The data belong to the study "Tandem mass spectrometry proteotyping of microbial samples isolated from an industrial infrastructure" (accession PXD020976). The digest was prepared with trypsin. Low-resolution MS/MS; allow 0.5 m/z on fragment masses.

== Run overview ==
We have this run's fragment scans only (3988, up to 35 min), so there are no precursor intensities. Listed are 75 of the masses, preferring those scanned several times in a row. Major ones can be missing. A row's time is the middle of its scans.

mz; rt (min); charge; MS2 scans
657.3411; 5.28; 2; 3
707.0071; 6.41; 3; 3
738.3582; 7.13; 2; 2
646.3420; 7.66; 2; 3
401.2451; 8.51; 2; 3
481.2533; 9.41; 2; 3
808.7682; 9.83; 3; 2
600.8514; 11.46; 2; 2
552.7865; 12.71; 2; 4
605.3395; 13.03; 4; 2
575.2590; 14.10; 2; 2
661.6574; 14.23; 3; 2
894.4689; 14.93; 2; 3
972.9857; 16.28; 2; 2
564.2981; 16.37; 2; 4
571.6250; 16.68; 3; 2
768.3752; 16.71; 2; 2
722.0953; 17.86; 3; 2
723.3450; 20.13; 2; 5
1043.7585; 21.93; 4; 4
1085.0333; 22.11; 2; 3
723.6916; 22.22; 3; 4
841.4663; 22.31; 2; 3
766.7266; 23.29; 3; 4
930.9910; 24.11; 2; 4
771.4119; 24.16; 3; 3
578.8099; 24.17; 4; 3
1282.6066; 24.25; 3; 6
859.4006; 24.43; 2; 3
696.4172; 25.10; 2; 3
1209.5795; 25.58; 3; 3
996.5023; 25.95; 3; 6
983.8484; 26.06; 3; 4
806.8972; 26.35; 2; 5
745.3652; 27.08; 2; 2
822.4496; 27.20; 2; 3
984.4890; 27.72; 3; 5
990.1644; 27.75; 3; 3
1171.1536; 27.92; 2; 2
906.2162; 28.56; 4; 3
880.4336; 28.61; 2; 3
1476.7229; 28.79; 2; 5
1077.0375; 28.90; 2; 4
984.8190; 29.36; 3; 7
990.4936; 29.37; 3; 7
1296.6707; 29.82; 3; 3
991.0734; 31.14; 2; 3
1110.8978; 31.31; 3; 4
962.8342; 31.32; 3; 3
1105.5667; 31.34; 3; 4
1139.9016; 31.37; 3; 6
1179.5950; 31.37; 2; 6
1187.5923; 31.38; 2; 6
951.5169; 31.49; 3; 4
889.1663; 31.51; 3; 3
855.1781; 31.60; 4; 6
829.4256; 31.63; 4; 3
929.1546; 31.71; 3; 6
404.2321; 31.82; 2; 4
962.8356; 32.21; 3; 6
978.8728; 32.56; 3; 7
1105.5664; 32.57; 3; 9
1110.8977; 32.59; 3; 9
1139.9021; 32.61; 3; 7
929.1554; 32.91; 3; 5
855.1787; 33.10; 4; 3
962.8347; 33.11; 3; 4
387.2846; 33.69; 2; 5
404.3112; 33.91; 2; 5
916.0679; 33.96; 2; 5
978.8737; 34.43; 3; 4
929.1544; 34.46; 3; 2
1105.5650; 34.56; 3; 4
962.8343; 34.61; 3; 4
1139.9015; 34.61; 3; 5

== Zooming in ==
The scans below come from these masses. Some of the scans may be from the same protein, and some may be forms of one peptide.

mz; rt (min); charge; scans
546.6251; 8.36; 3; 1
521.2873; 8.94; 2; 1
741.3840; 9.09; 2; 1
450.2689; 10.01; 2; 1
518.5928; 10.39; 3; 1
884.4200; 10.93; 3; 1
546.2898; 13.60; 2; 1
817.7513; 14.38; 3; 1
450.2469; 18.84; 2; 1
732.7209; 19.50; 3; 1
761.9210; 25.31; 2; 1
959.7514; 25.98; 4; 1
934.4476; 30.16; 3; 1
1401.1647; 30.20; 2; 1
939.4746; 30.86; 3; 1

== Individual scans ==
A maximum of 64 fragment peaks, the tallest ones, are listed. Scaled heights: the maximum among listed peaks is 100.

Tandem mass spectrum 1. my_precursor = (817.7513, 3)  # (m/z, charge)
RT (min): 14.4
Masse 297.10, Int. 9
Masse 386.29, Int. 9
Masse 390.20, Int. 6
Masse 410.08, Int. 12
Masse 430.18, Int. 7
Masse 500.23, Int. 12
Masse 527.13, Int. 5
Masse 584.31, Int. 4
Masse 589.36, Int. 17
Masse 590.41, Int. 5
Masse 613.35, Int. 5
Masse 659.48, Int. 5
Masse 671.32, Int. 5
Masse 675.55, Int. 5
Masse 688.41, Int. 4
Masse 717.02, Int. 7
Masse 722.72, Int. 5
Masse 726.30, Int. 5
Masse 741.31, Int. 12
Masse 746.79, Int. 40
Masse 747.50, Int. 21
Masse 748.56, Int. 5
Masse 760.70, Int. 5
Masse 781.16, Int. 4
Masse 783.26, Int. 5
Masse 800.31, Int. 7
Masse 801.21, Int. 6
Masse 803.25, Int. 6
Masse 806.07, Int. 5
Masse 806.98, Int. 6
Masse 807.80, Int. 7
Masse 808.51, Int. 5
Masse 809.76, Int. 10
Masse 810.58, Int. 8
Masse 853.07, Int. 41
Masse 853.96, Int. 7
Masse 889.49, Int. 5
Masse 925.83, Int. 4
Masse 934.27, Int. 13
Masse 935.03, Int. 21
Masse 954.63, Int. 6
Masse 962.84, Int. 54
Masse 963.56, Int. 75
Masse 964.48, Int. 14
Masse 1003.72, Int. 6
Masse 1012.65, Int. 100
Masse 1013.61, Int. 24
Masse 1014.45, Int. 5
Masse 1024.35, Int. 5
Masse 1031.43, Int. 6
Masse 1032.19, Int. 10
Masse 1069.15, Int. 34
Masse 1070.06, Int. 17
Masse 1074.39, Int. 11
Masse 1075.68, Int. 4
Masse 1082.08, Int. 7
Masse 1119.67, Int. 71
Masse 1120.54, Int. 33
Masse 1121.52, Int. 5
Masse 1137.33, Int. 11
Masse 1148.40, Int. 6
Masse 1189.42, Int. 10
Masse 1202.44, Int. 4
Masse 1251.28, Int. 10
Proposed peptides:
- NVTIVGYGSQGHAHALNLNDSGVK	secure
Marked peaks: [(297.10, "b3-18"), (390.20, "y4"), (688.41, "y13^2+"), (746.79, "b15^2+ or y22^3+"), (747.50, "b7"), (748.56, "b7 M+1"), (781.16, "y15^2+"), (853.07, "y17^2+"), (934.27, "y18^2+"), (962.84, "y19^2+"), (1012.65, "y20^2+"), (1031.43, "b20^2+"), (1069.15, "y21^2+"), (1119.67, "y22^2+")]

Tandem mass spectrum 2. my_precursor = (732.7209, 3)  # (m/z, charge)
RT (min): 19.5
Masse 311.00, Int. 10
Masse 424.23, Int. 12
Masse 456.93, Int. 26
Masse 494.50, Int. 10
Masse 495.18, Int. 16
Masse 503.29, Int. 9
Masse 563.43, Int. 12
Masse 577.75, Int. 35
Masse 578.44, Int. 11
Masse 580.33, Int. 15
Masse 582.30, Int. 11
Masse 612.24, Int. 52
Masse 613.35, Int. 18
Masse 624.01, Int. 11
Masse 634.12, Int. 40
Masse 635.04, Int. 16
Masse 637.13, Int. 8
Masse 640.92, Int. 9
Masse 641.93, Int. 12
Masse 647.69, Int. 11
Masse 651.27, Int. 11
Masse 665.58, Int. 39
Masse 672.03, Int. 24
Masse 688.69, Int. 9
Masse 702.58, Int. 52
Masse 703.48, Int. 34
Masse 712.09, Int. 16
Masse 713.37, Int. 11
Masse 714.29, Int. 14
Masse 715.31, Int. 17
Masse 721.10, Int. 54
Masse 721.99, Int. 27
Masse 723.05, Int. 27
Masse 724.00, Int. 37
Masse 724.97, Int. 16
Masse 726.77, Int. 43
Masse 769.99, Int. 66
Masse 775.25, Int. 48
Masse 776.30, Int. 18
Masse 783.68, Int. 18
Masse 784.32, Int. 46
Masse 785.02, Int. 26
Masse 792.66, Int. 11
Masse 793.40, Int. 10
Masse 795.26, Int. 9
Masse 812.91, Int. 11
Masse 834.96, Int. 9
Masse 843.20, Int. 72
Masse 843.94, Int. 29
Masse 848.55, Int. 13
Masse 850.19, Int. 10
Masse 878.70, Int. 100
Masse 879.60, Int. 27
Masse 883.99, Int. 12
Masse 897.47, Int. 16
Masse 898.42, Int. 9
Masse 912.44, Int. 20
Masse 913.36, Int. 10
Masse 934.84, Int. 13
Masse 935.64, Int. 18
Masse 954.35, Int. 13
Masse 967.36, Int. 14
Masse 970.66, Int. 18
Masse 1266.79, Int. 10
Proposed peptides:
- QGAALAFAHGFNVHYGAVIPR	secure
Marked peaks: [(311.00, "b4-17"), (456.93, "y8^2+"), (495.18, "b6-17"), (563.43, "y10^2+"), (612.24, "y6"), (613.35, "y6 M+1"), (637.13, "y11^2+"), (665.58, "y12^2+"), (726.77, "precursor-18^3+"), (775.25, "y7"), (776.30, "y7 M+1"), (792.66, "b15^2+"), (843.20, "y15^2+"), (878.70, "y16^2+"), (897.47, "b18-18^2+"), (912.44, "y8"), (913.36, "y8 M+1"), (934.84, "y17^2+"), (970.66, "y18^2+")]

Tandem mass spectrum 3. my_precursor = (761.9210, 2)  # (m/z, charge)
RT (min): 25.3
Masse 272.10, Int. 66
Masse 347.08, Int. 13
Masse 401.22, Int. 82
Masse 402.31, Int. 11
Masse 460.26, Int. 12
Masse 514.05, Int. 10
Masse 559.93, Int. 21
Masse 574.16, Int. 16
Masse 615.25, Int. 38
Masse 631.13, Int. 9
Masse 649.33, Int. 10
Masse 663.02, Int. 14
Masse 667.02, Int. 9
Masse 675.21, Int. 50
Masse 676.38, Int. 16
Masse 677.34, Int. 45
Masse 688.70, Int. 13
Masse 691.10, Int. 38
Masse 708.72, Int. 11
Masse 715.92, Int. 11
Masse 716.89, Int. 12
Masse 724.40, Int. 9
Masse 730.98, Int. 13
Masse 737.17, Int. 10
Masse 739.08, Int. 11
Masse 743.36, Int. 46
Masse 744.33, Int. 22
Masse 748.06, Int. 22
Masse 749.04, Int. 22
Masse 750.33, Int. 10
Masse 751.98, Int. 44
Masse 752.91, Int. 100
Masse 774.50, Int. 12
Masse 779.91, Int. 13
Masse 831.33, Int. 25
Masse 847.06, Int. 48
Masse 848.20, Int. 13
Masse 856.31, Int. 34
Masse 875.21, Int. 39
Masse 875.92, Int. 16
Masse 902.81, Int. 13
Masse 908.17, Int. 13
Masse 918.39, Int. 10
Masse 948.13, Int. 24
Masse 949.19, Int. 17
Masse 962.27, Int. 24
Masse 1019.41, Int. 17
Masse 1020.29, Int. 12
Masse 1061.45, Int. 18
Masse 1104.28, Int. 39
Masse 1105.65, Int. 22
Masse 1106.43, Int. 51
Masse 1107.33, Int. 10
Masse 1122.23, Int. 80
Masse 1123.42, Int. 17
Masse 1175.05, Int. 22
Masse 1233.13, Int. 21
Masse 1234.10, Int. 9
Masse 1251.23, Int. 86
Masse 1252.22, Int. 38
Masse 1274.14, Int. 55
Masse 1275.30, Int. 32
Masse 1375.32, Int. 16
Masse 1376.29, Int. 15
Proposed peptides:
- LFGVSYIQTLEPR	secure
Marked peaks: [(272.10, "y2"), (401.22, "y3"), (402.31, "y3 M+1"), (514.05, "y4"), (615.25, "y5"), (649.33, "b6-18"), (743.36, "y6"), (744.33, "y6 M+1"), (752.91, "precursor-18^2+"), (856.31, "y7"), (1019.41, "y8"), (1020.29, "y8 M+1"), (1106.43, "y9"), (1107.33, "y9 M+1")]

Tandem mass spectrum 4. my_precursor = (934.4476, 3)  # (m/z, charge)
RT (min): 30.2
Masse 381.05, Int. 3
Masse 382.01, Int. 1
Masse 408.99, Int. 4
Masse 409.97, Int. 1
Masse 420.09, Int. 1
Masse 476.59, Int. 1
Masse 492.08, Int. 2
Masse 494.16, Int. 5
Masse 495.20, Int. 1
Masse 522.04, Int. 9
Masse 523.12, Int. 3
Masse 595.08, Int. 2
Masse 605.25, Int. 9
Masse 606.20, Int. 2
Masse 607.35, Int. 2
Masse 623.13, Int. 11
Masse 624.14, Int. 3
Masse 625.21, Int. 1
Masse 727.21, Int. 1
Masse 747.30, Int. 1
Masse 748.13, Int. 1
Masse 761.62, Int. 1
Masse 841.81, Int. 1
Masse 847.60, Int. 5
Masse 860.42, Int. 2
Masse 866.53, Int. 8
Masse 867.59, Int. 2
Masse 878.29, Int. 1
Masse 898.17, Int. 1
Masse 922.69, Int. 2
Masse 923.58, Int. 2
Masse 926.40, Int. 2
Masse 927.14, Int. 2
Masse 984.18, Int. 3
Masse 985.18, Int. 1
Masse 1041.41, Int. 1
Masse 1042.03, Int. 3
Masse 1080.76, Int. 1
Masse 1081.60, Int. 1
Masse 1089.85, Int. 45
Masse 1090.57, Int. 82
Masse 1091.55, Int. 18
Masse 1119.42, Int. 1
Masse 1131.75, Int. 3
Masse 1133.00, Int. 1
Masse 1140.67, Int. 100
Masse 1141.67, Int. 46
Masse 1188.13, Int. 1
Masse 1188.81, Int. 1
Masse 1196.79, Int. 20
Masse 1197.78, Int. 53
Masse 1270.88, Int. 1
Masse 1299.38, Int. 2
Proposed peptides:
- GFGFITPDDGGEDLFAHFSAINAAGFK	probable
Marked peaks: [(381.05, "a4"), (408.99, "b4"), (494.16, "a5"), (522.04, "b5"), (523.12, "b5 M+1"), (605.25, "b6-18"), (606.20, "b6-18 M+1"), (623.13, "b6"), (624.14, "b6 M+1"), (847.60, "y24^3+"), (866.53, "y25^3+"), (984.18, "y19^2+"), (1089.85, "y21^2+"), (1140.67, "y22^2+"), (1196.79, "y23^2+")]

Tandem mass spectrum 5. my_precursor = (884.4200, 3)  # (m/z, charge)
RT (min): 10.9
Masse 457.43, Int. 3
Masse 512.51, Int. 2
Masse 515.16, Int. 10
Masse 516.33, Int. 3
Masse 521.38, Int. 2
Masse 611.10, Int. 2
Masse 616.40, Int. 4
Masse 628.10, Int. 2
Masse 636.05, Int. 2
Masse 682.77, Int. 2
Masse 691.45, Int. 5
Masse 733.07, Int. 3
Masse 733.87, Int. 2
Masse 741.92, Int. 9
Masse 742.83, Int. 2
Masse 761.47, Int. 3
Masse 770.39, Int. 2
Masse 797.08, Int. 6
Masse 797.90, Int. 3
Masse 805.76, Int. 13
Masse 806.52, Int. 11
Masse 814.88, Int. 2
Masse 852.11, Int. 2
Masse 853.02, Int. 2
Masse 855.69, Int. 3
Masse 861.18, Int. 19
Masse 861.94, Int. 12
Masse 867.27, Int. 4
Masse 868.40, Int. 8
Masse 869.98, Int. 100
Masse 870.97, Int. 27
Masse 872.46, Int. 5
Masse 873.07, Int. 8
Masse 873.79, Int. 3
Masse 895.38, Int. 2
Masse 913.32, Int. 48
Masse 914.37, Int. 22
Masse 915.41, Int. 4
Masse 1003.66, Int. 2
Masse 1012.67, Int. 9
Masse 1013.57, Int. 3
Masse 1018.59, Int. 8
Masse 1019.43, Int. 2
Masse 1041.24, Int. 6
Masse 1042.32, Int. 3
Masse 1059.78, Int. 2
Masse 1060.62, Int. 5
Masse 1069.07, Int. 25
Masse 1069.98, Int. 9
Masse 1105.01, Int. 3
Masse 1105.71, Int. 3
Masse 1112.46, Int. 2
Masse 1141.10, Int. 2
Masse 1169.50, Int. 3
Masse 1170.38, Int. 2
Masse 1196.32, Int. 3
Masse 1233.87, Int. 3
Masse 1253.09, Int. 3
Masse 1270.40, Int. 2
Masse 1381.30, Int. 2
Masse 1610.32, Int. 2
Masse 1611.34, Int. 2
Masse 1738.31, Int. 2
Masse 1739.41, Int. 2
Proposed peptides:
- NADAAANPGYHNNATGAQPEATPGTLK	probable
Marked peaks: [(515.16, "y5"), (516.33, "y5 M+1"), (521.38, "y10^2+"), (616.40, "y6"), (628.10, "b7"), (636.05, "y13^2+"), (691.45, "b14^2+"), (741.92, "b15^2+"), (770.39, "b16^2+"), (805.76, "b17^2+"), (861.18, "b18-18^2+ or b18-17^2+"), (869.98, "b18^2+"), (913.32, "y9"), (914.37, "y9 M+1"), (1012.67, "y20^2+"), (1018.59, "b21^2+"), (1041.24, "y10"), (1042.32, "y10 M+1"), (1059.78, "b22-18^2+"), (1069.07, "b22^2+"), (1105.01, "y22^2+"), (1112.46, "y11"), (1169.50, "y12"), (1170.38, "y12 M+1"), (1253.09, "b26^2+")]

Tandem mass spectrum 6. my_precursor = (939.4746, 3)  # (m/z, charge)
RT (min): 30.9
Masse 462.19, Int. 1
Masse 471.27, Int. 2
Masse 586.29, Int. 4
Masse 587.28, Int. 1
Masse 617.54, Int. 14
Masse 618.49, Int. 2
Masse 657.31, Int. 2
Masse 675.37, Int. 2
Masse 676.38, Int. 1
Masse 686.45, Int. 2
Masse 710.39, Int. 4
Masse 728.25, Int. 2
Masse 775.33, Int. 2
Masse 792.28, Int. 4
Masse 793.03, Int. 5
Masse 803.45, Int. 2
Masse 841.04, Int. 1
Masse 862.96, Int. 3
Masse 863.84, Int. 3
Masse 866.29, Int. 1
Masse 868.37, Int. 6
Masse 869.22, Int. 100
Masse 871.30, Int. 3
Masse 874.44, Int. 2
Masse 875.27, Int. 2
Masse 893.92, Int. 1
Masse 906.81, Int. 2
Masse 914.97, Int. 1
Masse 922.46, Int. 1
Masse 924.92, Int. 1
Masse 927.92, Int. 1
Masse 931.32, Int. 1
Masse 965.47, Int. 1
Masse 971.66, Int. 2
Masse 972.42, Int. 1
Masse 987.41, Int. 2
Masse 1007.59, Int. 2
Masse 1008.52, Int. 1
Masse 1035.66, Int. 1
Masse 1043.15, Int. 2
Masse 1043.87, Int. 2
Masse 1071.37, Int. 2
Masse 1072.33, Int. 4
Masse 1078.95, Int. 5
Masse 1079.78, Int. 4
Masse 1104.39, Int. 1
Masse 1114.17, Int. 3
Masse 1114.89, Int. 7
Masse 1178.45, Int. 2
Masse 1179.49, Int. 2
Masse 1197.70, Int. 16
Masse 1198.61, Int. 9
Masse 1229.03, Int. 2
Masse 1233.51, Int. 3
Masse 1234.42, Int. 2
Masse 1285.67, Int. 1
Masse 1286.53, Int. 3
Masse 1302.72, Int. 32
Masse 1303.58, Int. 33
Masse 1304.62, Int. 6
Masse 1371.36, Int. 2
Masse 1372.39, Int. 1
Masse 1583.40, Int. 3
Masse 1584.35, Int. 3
Proposed peptides:
- VLPLPEVFFHFAGEPFDAQGGVTDAR	secure
Marked peaks: [(617.54, "y12^2+"), (657.31, "y7-18"), (675.37, "y7"), (710.39, "y14^2+"), (792.28, "b14^2+"), (869.22, "y24^3+"), (874.44, "y9"), (1197.70, "y22^2+"), (1233.51, "y12"), (1234.42, "y12 M+1"), (1302.72, "y24^2+")]

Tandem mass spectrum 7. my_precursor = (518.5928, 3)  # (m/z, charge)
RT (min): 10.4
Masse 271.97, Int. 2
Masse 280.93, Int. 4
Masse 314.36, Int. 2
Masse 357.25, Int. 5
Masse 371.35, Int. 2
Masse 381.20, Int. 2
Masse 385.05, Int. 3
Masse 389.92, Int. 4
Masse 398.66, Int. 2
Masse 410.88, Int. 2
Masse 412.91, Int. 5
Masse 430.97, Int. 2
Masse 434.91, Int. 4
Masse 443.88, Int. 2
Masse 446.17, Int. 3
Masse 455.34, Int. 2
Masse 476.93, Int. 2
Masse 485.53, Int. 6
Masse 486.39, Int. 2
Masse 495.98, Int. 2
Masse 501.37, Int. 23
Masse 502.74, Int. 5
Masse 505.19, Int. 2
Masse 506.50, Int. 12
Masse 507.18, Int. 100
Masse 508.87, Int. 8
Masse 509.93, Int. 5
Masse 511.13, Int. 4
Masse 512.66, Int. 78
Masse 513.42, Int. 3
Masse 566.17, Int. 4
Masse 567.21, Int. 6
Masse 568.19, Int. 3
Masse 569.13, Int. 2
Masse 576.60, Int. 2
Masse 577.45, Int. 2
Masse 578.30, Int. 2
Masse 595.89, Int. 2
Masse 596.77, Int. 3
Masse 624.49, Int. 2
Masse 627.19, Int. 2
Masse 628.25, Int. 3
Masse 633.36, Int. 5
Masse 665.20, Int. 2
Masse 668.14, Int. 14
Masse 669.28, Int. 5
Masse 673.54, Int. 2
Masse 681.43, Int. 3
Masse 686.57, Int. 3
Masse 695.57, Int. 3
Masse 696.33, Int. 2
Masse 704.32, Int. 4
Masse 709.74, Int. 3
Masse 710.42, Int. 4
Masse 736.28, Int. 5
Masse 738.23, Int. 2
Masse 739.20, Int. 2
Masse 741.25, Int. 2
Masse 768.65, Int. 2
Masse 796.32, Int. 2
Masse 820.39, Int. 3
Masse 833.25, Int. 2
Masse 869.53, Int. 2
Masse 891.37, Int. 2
Proposed peptides:
- QC[+57.0215]LKDIQTGEYAK	secure
Marked peaks: [(567.21, "y5"), (568.19, "y5 M+1"), (627.19, "b5-18"), (633.36, "y11^2+"), (668.14, "y6"), (669.28, "y6 M+1"), (796.32, "y7")]

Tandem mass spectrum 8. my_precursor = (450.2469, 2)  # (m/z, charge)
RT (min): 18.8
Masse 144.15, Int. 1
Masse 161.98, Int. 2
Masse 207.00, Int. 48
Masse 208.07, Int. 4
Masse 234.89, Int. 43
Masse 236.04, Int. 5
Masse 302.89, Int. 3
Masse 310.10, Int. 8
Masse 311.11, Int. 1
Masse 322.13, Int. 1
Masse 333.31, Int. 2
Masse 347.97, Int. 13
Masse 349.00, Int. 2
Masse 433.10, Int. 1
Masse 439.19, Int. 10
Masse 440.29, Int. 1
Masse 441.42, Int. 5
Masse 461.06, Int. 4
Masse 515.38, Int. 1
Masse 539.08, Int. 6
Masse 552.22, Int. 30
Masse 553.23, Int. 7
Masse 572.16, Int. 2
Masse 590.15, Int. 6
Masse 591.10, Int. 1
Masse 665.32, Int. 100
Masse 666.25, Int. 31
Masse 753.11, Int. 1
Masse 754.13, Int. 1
Proposed peptides:
- SFLLEYK	secure
Marked peaks: [(207.00, "a2"), (234.89, "b2"), (310.10, "y2"), (347.97, "b3"), (439.19, "y3"), (440.29, "y3 M+1"), (461.06, "b4"), (552.22, "y4"), (553.23, "y4 M+1"), (590.15, "b5"), (591.10, "b5 M+1"), (665.32, "y5"), (666.25, "y5 M+1")]

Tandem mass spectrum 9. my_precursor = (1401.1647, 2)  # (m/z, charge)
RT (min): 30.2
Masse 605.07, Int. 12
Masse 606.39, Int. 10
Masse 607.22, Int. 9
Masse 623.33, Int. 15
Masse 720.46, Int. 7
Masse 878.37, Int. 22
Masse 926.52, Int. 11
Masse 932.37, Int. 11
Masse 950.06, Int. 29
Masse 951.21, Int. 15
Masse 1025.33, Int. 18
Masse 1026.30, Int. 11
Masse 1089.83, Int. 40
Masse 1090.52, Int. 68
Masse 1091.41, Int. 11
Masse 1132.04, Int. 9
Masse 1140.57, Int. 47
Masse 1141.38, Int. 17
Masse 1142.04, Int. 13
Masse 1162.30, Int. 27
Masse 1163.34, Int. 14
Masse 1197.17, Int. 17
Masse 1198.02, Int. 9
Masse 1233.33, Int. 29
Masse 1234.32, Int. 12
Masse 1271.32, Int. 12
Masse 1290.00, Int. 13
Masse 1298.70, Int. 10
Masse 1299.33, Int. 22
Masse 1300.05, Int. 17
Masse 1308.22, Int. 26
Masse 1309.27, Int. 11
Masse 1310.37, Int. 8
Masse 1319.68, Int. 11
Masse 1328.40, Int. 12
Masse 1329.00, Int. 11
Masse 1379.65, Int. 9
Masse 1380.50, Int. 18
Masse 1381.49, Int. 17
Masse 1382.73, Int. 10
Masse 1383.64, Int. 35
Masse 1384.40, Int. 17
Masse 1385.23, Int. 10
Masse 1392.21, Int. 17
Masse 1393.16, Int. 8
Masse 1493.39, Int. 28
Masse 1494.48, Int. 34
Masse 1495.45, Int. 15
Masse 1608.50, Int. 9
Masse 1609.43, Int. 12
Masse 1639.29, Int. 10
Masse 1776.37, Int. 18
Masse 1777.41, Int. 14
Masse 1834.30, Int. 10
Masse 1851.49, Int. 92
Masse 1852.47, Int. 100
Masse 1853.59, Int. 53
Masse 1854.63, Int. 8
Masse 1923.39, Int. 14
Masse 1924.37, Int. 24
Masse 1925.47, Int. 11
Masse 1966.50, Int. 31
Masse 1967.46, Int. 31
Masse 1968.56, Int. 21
Proposed peptides:
- GFGFITPDDGGEDLFAHFSAINAAGFK	secure
Marked peaks: [(605.07, "b6-18"), (878.37, "y9"), (950.06, "b9"), (951.21, "b9 M+1"), (1025.33, "y10"), (1026.30, "y10 M+1"), (1089.83, "y21^2+"), (1140.57, "y22^2+"), (1162.30, "y11"), (1163.34, "y11 M+1"), (1233.33, "y12"), (1234.32, "y12 M+1"), (1308.22, "b13"), (1309.27, "b13 M+1"), (1380.50, "y13"), (1381.49, "y13 M+1"), (1392.21, "precursor-18^2+"), (1493.39, "y14"), (1608.50, "y15"), (1639.29, "b16"), (1776.37, "b17"), (1777.41, "b17 M+1"), (1851.49, "y18"), (1852.47, "y18 M+1"), (1923.39, "b18"), (1966.50, "y19"), (1967.46, "y19 M+1")]

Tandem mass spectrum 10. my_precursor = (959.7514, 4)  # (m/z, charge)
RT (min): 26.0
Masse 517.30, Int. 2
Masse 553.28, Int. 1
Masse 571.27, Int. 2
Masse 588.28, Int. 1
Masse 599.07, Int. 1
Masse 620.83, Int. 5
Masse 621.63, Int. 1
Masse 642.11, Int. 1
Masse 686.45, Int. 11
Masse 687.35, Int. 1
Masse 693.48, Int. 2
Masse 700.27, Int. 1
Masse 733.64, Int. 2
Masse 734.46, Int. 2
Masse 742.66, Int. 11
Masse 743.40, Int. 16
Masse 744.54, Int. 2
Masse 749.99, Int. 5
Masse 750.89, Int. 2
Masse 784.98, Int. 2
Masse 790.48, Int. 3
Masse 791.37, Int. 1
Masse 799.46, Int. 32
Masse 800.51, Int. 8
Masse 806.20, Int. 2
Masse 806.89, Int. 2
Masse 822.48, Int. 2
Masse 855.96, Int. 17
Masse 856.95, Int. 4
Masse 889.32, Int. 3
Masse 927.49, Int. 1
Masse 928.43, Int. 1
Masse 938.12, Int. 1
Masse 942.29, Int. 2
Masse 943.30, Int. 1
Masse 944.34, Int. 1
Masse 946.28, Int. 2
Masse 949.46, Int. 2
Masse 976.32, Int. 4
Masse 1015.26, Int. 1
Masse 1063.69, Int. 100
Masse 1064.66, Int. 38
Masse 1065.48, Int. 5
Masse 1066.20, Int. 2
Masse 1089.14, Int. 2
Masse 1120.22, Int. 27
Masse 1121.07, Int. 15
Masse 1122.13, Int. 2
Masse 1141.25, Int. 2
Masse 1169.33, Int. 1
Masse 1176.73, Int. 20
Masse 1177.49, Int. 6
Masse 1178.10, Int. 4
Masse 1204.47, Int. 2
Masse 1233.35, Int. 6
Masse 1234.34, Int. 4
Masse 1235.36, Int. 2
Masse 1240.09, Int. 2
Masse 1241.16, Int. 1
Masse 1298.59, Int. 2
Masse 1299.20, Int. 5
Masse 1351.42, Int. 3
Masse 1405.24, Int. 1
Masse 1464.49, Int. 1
Proposed peptides:
- EVAEAVKEADVVMILLPDEQIADVYKNEVHNNIK	probable
Marked peaks: [(686.45, "b13^2+"), (742.66, "b14^2+"), (799.46, "b15^2+"), (855.96, "b16^2+"), (949.46, "y8-18"), (1063.69, "y18^2+"), (1120.22, "y19^2+"), (1176.73, "y20^2+"), (1233.35, "y21^2+"), (1240.09, "b23^2+"), (1298.59, "y22^2+")]

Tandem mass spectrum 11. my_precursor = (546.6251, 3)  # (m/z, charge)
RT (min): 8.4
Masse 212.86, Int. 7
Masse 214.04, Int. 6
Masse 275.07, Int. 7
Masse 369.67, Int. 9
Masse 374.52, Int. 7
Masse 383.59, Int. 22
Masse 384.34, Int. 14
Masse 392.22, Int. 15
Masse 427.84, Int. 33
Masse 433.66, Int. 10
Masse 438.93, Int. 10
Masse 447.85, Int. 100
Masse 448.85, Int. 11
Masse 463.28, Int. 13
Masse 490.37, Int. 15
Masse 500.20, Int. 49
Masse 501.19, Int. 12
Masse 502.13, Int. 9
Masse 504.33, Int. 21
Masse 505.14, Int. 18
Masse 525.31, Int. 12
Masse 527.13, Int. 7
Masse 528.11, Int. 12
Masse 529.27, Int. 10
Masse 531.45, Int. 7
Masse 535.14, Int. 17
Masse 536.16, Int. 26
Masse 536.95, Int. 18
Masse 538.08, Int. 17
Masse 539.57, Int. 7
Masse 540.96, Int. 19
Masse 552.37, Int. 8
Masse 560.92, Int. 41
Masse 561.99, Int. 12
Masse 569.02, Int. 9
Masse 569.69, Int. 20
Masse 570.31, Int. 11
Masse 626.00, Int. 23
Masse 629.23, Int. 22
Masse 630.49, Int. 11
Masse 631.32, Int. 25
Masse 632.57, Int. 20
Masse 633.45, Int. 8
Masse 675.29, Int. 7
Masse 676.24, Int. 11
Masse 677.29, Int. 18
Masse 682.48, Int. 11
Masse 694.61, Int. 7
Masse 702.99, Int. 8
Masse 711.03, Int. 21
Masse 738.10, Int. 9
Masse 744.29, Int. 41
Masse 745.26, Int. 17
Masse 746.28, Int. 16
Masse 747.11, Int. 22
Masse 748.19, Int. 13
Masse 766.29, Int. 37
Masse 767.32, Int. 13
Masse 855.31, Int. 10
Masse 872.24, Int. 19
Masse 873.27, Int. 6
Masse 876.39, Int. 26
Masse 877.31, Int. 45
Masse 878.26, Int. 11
Proposed peptides:
- RLTEEHQIEQVGAK	secure
Marked peaks: [(275.07, "y3"), (383.59, "b6^2+"), (427.84, "y8-18^2+"), (447.85, "b7^2+"), (500.20, "b4"), (501.19, "b4 M+1"), (504.33, "b8^2+"), (569.69, "y10^2+"), (629.23, "b5"), (631.32, "y6"), (682.48, "b11^2+"), (711.03, "b12^2+"), (744.29, "y7"), (745.26, "y7 M+1"), (766.29, "b6"), (767.32, "b6 M+1"), (876.39, "b7-18")]

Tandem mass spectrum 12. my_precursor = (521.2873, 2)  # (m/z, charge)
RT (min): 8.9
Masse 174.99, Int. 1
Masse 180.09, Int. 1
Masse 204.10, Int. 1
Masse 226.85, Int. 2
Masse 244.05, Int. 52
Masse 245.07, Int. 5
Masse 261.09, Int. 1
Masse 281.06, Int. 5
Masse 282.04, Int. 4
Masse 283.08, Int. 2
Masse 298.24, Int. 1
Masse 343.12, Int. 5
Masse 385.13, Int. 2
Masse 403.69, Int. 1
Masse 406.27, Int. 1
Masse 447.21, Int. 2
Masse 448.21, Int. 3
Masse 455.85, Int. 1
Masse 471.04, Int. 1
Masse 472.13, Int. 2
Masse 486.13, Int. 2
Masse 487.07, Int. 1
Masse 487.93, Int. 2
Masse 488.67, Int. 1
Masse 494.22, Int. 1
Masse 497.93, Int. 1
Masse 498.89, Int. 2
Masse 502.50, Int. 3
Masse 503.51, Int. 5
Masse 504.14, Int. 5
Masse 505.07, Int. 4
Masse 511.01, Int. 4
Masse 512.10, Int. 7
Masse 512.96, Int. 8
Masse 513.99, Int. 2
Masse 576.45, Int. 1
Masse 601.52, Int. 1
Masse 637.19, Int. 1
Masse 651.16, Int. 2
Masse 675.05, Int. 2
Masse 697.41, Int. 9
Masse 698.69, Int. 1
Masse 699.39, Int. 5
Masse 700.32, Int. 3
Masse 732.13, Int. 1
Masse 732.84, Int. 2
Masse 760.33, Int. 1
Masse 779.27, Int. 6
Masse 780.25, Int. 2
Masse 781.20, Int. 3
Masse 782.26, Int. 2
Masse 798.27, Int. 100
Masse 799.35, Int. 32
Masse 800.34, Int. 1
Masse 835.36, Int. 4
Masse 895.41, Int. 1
Proposed peptides:
- GKQASNIVPQ	favoured
Marked peaks: [(244.05, "y2"), (343.12, "y3"), (472.13, "b5"), (699.39, "b7"), (700.32, "b7 M+1"), (798.27, "b8"), (799.35, "b8 M+1")]

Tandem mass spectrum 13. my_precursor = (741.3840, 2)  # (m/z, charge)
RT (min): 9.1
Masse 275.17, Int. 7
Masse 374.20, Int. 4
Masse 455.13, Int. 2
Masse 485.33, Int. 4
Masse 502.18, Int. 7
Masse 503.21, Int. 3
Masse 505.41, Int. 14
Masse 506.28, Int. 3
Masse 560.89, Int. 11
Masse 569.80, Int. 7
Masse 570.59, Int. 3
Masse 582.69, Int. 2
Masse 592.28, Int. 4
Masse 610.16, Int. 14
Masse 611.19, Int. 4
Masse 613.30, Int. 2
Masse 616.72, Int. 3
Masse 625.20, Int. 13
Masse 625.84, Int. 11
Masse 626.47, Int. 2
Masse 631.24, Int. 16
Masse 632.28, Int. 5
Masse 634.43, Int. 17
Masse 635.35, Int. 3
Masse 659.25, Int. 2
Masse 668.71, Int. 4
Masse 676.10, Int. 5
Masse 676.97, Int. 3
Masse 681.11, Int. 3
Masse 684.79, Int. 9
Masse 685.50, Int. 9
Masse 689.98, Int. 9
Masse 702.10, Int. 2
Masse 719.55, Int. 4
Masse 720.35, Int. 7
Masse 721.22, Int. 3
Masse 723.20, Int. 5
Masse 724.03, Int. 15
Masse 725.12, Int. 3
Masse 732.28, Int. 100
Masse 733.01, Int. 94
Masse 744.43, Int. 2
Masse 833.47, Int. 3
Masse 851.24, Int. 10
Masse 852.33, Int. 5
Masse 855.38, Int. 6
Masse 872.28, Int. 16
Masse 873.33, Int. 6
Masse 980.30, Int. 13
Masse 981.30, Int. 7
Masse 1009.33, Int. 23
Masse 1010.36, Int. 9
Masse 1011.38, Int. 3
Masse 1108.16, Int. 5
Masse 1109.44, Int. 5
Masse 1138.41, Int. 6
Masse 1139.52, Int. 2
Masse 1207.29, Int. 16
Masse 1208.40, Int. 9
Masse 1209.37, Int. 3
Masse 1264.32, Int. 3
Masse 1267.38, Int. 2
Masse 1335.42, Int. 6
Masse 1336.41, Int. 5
Against scan 11, the neutral mass is about 156.10 Da lighter. Shared peaks include scan 11's y3, y6, y7 and y10^2+. Moved by the same mass: that scan's b6 to 610.16 (b5 here).
Proposed peptides:
- LTEEHQIEQVGAK	secure
Marked peaks: [(275.17, "y3"), (374.20, "y4"), (455.13, "b4-18"), (502.18, "y5"), (503.21, "y5 M+1"), (505.41, "y9^2+"), (560.89, "y10-18^2+"), (569.80, "y10^2+"), (592.28, "b5-18"), (610.16, "b5"), (611.19, "b5 M+1"), (613.30, "y6-18"), (625.20, "y11-18^2+"), (631.24, "y6"), (632.28, "y6 M+1"), (634.43, "y11^2+"), (684.79, "y12^2+"), (732.28, "precursor-18^2+"), (744.43, "y7"), (851.24, "b7"), (852.33, "b7 M+1"), (855.38, "y8-17"), (872.28, "y8"), (873.33, "y8 M+1"), (980.30, "b8"), (981.30, "b8 M+1"), (1009.33, "y9"), (1010.36, "y9 M+1"), (1138.41, "y10"), (1139.52, "y10 M+1"), (1207.29, "b10"), (1208.40, "b10 M+1"), (1264.32, "b11"), (1267.38, "y11"), (1335.42, "b12"), (1336.41, "b12 M+1")]

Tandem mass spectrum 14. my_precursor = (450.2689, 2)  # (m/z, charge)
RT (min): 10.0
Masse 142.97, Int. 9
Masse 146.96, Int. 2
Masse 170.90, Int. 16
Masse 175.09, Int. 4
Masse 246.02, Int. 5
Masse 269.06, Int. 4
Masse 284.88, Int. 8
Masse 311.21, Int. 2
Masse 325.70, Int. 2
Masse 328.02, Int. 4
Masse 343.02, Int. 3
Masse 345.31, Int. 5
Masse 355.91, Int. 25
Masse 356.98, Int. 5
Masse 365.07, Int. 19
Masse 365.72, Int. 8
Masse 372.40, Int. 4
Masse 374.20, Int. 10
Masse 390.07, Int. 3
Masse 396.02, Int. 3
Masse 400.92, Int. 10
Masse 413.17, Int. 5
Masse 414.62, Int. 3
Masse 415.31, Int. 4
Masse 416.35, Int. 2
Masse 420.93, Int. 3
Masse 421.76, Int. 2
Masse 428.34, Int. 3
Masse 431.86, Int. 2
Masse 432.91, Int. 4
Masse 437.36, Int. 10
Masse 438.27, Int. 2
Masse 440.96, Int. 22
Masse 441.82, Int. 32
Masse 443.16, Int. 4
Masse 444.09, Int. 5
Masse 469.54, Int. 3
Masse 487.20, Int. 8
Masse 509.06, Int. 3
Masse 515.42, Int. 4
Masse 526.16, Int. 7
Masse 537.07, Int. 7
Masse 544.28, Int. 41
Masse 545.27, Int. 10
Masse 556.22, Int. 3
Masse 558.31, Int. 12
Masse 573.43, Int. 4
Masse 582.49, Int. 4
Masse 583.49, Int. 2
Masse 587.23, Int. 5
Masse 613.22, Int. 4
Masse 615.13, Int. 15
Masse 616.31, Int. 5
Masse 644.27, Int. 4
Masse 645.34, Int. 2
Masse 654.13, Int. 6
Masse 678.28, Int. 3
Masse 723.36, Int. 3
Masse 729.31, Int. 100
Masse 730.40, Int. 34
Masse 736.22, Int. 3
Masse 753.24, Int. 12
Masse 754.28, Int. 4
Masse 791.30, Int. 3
Proposed peptides:
- AVNAGLQVK	secure
Marked peaks: [(142.97, "a2"), (146.96, "y1"), (170.90, "b2"), (246.02, "y2"), (284.88, "b3"), (355.91, "b4"), (365.07, "y7^2+"), (374.20, "y3"), (396.02, "b5-17"), (413.17, "b5"), (440.96, "precursor-18^2+"), (487.20, "y4"), (509.06, "b6-17"), (526.16, "b6"), (544.28, "y5"), (545.27, "y5 M+1"), (615.13, "y6"), (616.31, "y6 M+1"), (654.13, "b7"), (729.31, "y7"), (730.40, "y7 M+1"), (736.22, "b8-17"), (753.24, "b8"), (754.28, "b8 M+1")]

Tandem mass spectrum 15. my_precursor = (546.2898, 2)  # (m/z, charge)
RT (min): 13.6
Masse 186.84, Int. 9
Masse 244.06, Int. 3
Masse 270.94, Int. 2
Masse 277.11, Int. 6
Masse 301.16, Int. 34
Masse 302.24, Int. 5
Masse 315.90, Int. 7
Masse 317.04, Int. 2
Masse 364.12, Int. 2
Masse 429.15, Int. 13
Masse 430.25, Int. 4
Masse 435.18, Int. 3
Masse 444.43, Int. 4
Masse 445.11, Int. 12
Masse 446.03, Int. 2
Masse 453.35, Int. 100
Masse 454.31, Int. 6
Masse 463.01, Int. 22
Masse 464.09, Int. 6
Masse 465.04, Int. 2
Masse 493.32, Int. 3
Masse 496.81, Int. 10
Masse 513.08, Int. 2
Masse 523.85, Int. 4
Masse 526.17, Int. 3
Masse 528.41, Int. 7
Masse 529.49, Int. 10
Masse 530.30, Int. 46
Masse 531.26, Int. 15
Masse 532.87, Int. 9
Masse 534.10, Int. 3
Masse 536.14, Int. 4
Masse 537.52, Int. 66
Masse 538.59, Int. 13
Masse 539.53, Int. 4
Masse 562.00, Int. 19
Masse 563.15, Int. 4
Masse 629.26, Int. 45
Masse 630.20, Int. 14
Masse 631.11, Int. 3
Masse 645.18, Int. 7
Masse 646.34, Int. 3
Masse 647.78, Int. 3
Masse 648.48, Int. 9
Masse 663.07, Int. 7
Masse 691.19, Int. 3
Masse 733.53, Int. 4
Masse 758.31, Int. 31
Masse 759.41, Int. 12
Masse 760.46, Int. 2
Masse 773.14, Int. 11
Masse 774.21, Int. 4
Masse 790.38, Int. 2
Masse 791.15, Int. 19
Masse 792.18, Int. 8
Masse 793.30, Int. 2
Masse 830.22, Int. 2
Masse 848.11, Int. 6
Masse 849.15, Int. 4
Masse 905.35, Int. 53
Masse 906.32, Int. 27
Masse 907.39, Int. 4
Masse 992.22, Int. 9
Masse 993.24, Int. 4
Proposed peptides:
- VSFEVTQGPK	secure
Marked peaks: [(186.84, "b2"), (244.06, "y2"), (301.16, "y3"), (429.15, "y4"), (430.25, "y4 M+1"), (435.18, "a4"), (445.11, "b4-18"), (446.03, "b4-18 M+1"), (453.35, "y8^2+"), (463.01, "b4"), (464.09, "b4 M+1"), (496.81, "y9^2+"), (513.08, "y5-17"), (530.30, "y5"), (531.26, "y5 M+1"), (537.52, "precursor-18^2+"), (562.00, "b5"), (563.15, "b5 M+1"), (629.26, "y6"), (630.20, "y6 M+1"), (645.18, "b6-18"), (646.34, "b6-18 M+1"), (758.31, "y7"), (759.41, "y7 M+1"), (773.14, "b7-18"), (791.15, "b7"), (792.18, "b7 M+1"), (830.22, "b8-18"), (905.35, "y8"), (906.32, "y8 M+1"), (992.22, "y9"), (993.24, "y9 M+1")]

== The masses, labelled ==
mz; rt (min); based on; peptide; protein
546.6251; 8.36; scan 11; RLTEEHQIEQVGAK; ilvC
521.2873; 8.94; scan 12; GKQASNIVPQ (uncertain); Cold shock-like protein CspA (A0A1C0XPZ0), if the peptide is right
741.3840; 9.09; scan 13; LTEEHQIEQVGAK; ilvC
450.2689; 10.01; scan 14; AVNAGLQVK; ilvC
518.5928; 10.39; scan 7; QC[+57.0215]LKDIQTGEYAK; ilvC
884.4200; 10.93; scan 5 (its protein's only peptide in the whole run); NADAAANPGYHNNATGAQPEATPGTLK; Uncharacterized protein (A0A2N4TP12) (rests on one peptide)
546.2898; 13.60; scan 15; VSFEVTQGPK; Cold shock-like protein CspA (A0A1C0XPZ0)
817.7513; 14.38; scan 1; NVTIVGYGSQGHAHALNLNDSGVK; a variant or close relative of ilvC
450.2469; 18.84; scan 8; SFLLEYK; ilvC
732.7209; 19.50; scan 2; QGAALAFAHGFNVHYGAVIPR; ilvC
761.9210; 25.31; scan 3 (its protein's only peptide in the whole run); LFGVSYIQTLEPR; lptD (rests on one peptide)
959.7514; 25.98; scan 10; EVAEAVKEADVVMILLPDEQIADVYKNEVHNNIK; a variant or close relative of ilvC
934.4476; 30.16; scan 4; GFGFITPDDGGEDLFAHFSAINAAGFK; Cold shock-like protein CspA (A0A1C0XPZ0)
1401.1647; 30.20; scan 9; GFGFITPDDGGEDLFAHFSAINAAGFK; Cold shock-like protein CspA (A0A1C0XPZ0)
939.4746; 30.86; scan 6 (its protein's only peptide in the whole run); VLPLPEVFFHFAGEPFDAQGGVTDAR; NADPH-dependent FMN reductase (A0A2N4TTE8) (rests on one peptide)

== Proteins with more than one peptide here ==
- Scans 1, 2, 7, 8, 10, 11, 13 and 14: 8 peptides of Ketol-acid reductoisomerase (NADP(+)) (ilvC, B2U7S3, Ralstonia pickettii) or of its close relatives.
- Scans 4, 9 and 15: 2 peptides of Cold shock-like protein CspA (cspA_2, A0A1C0XPZ0, Ralstonia pickettii). These scans cover residues 14-40 and 48-57 of its 67 residues. Scan 12 may belong here too.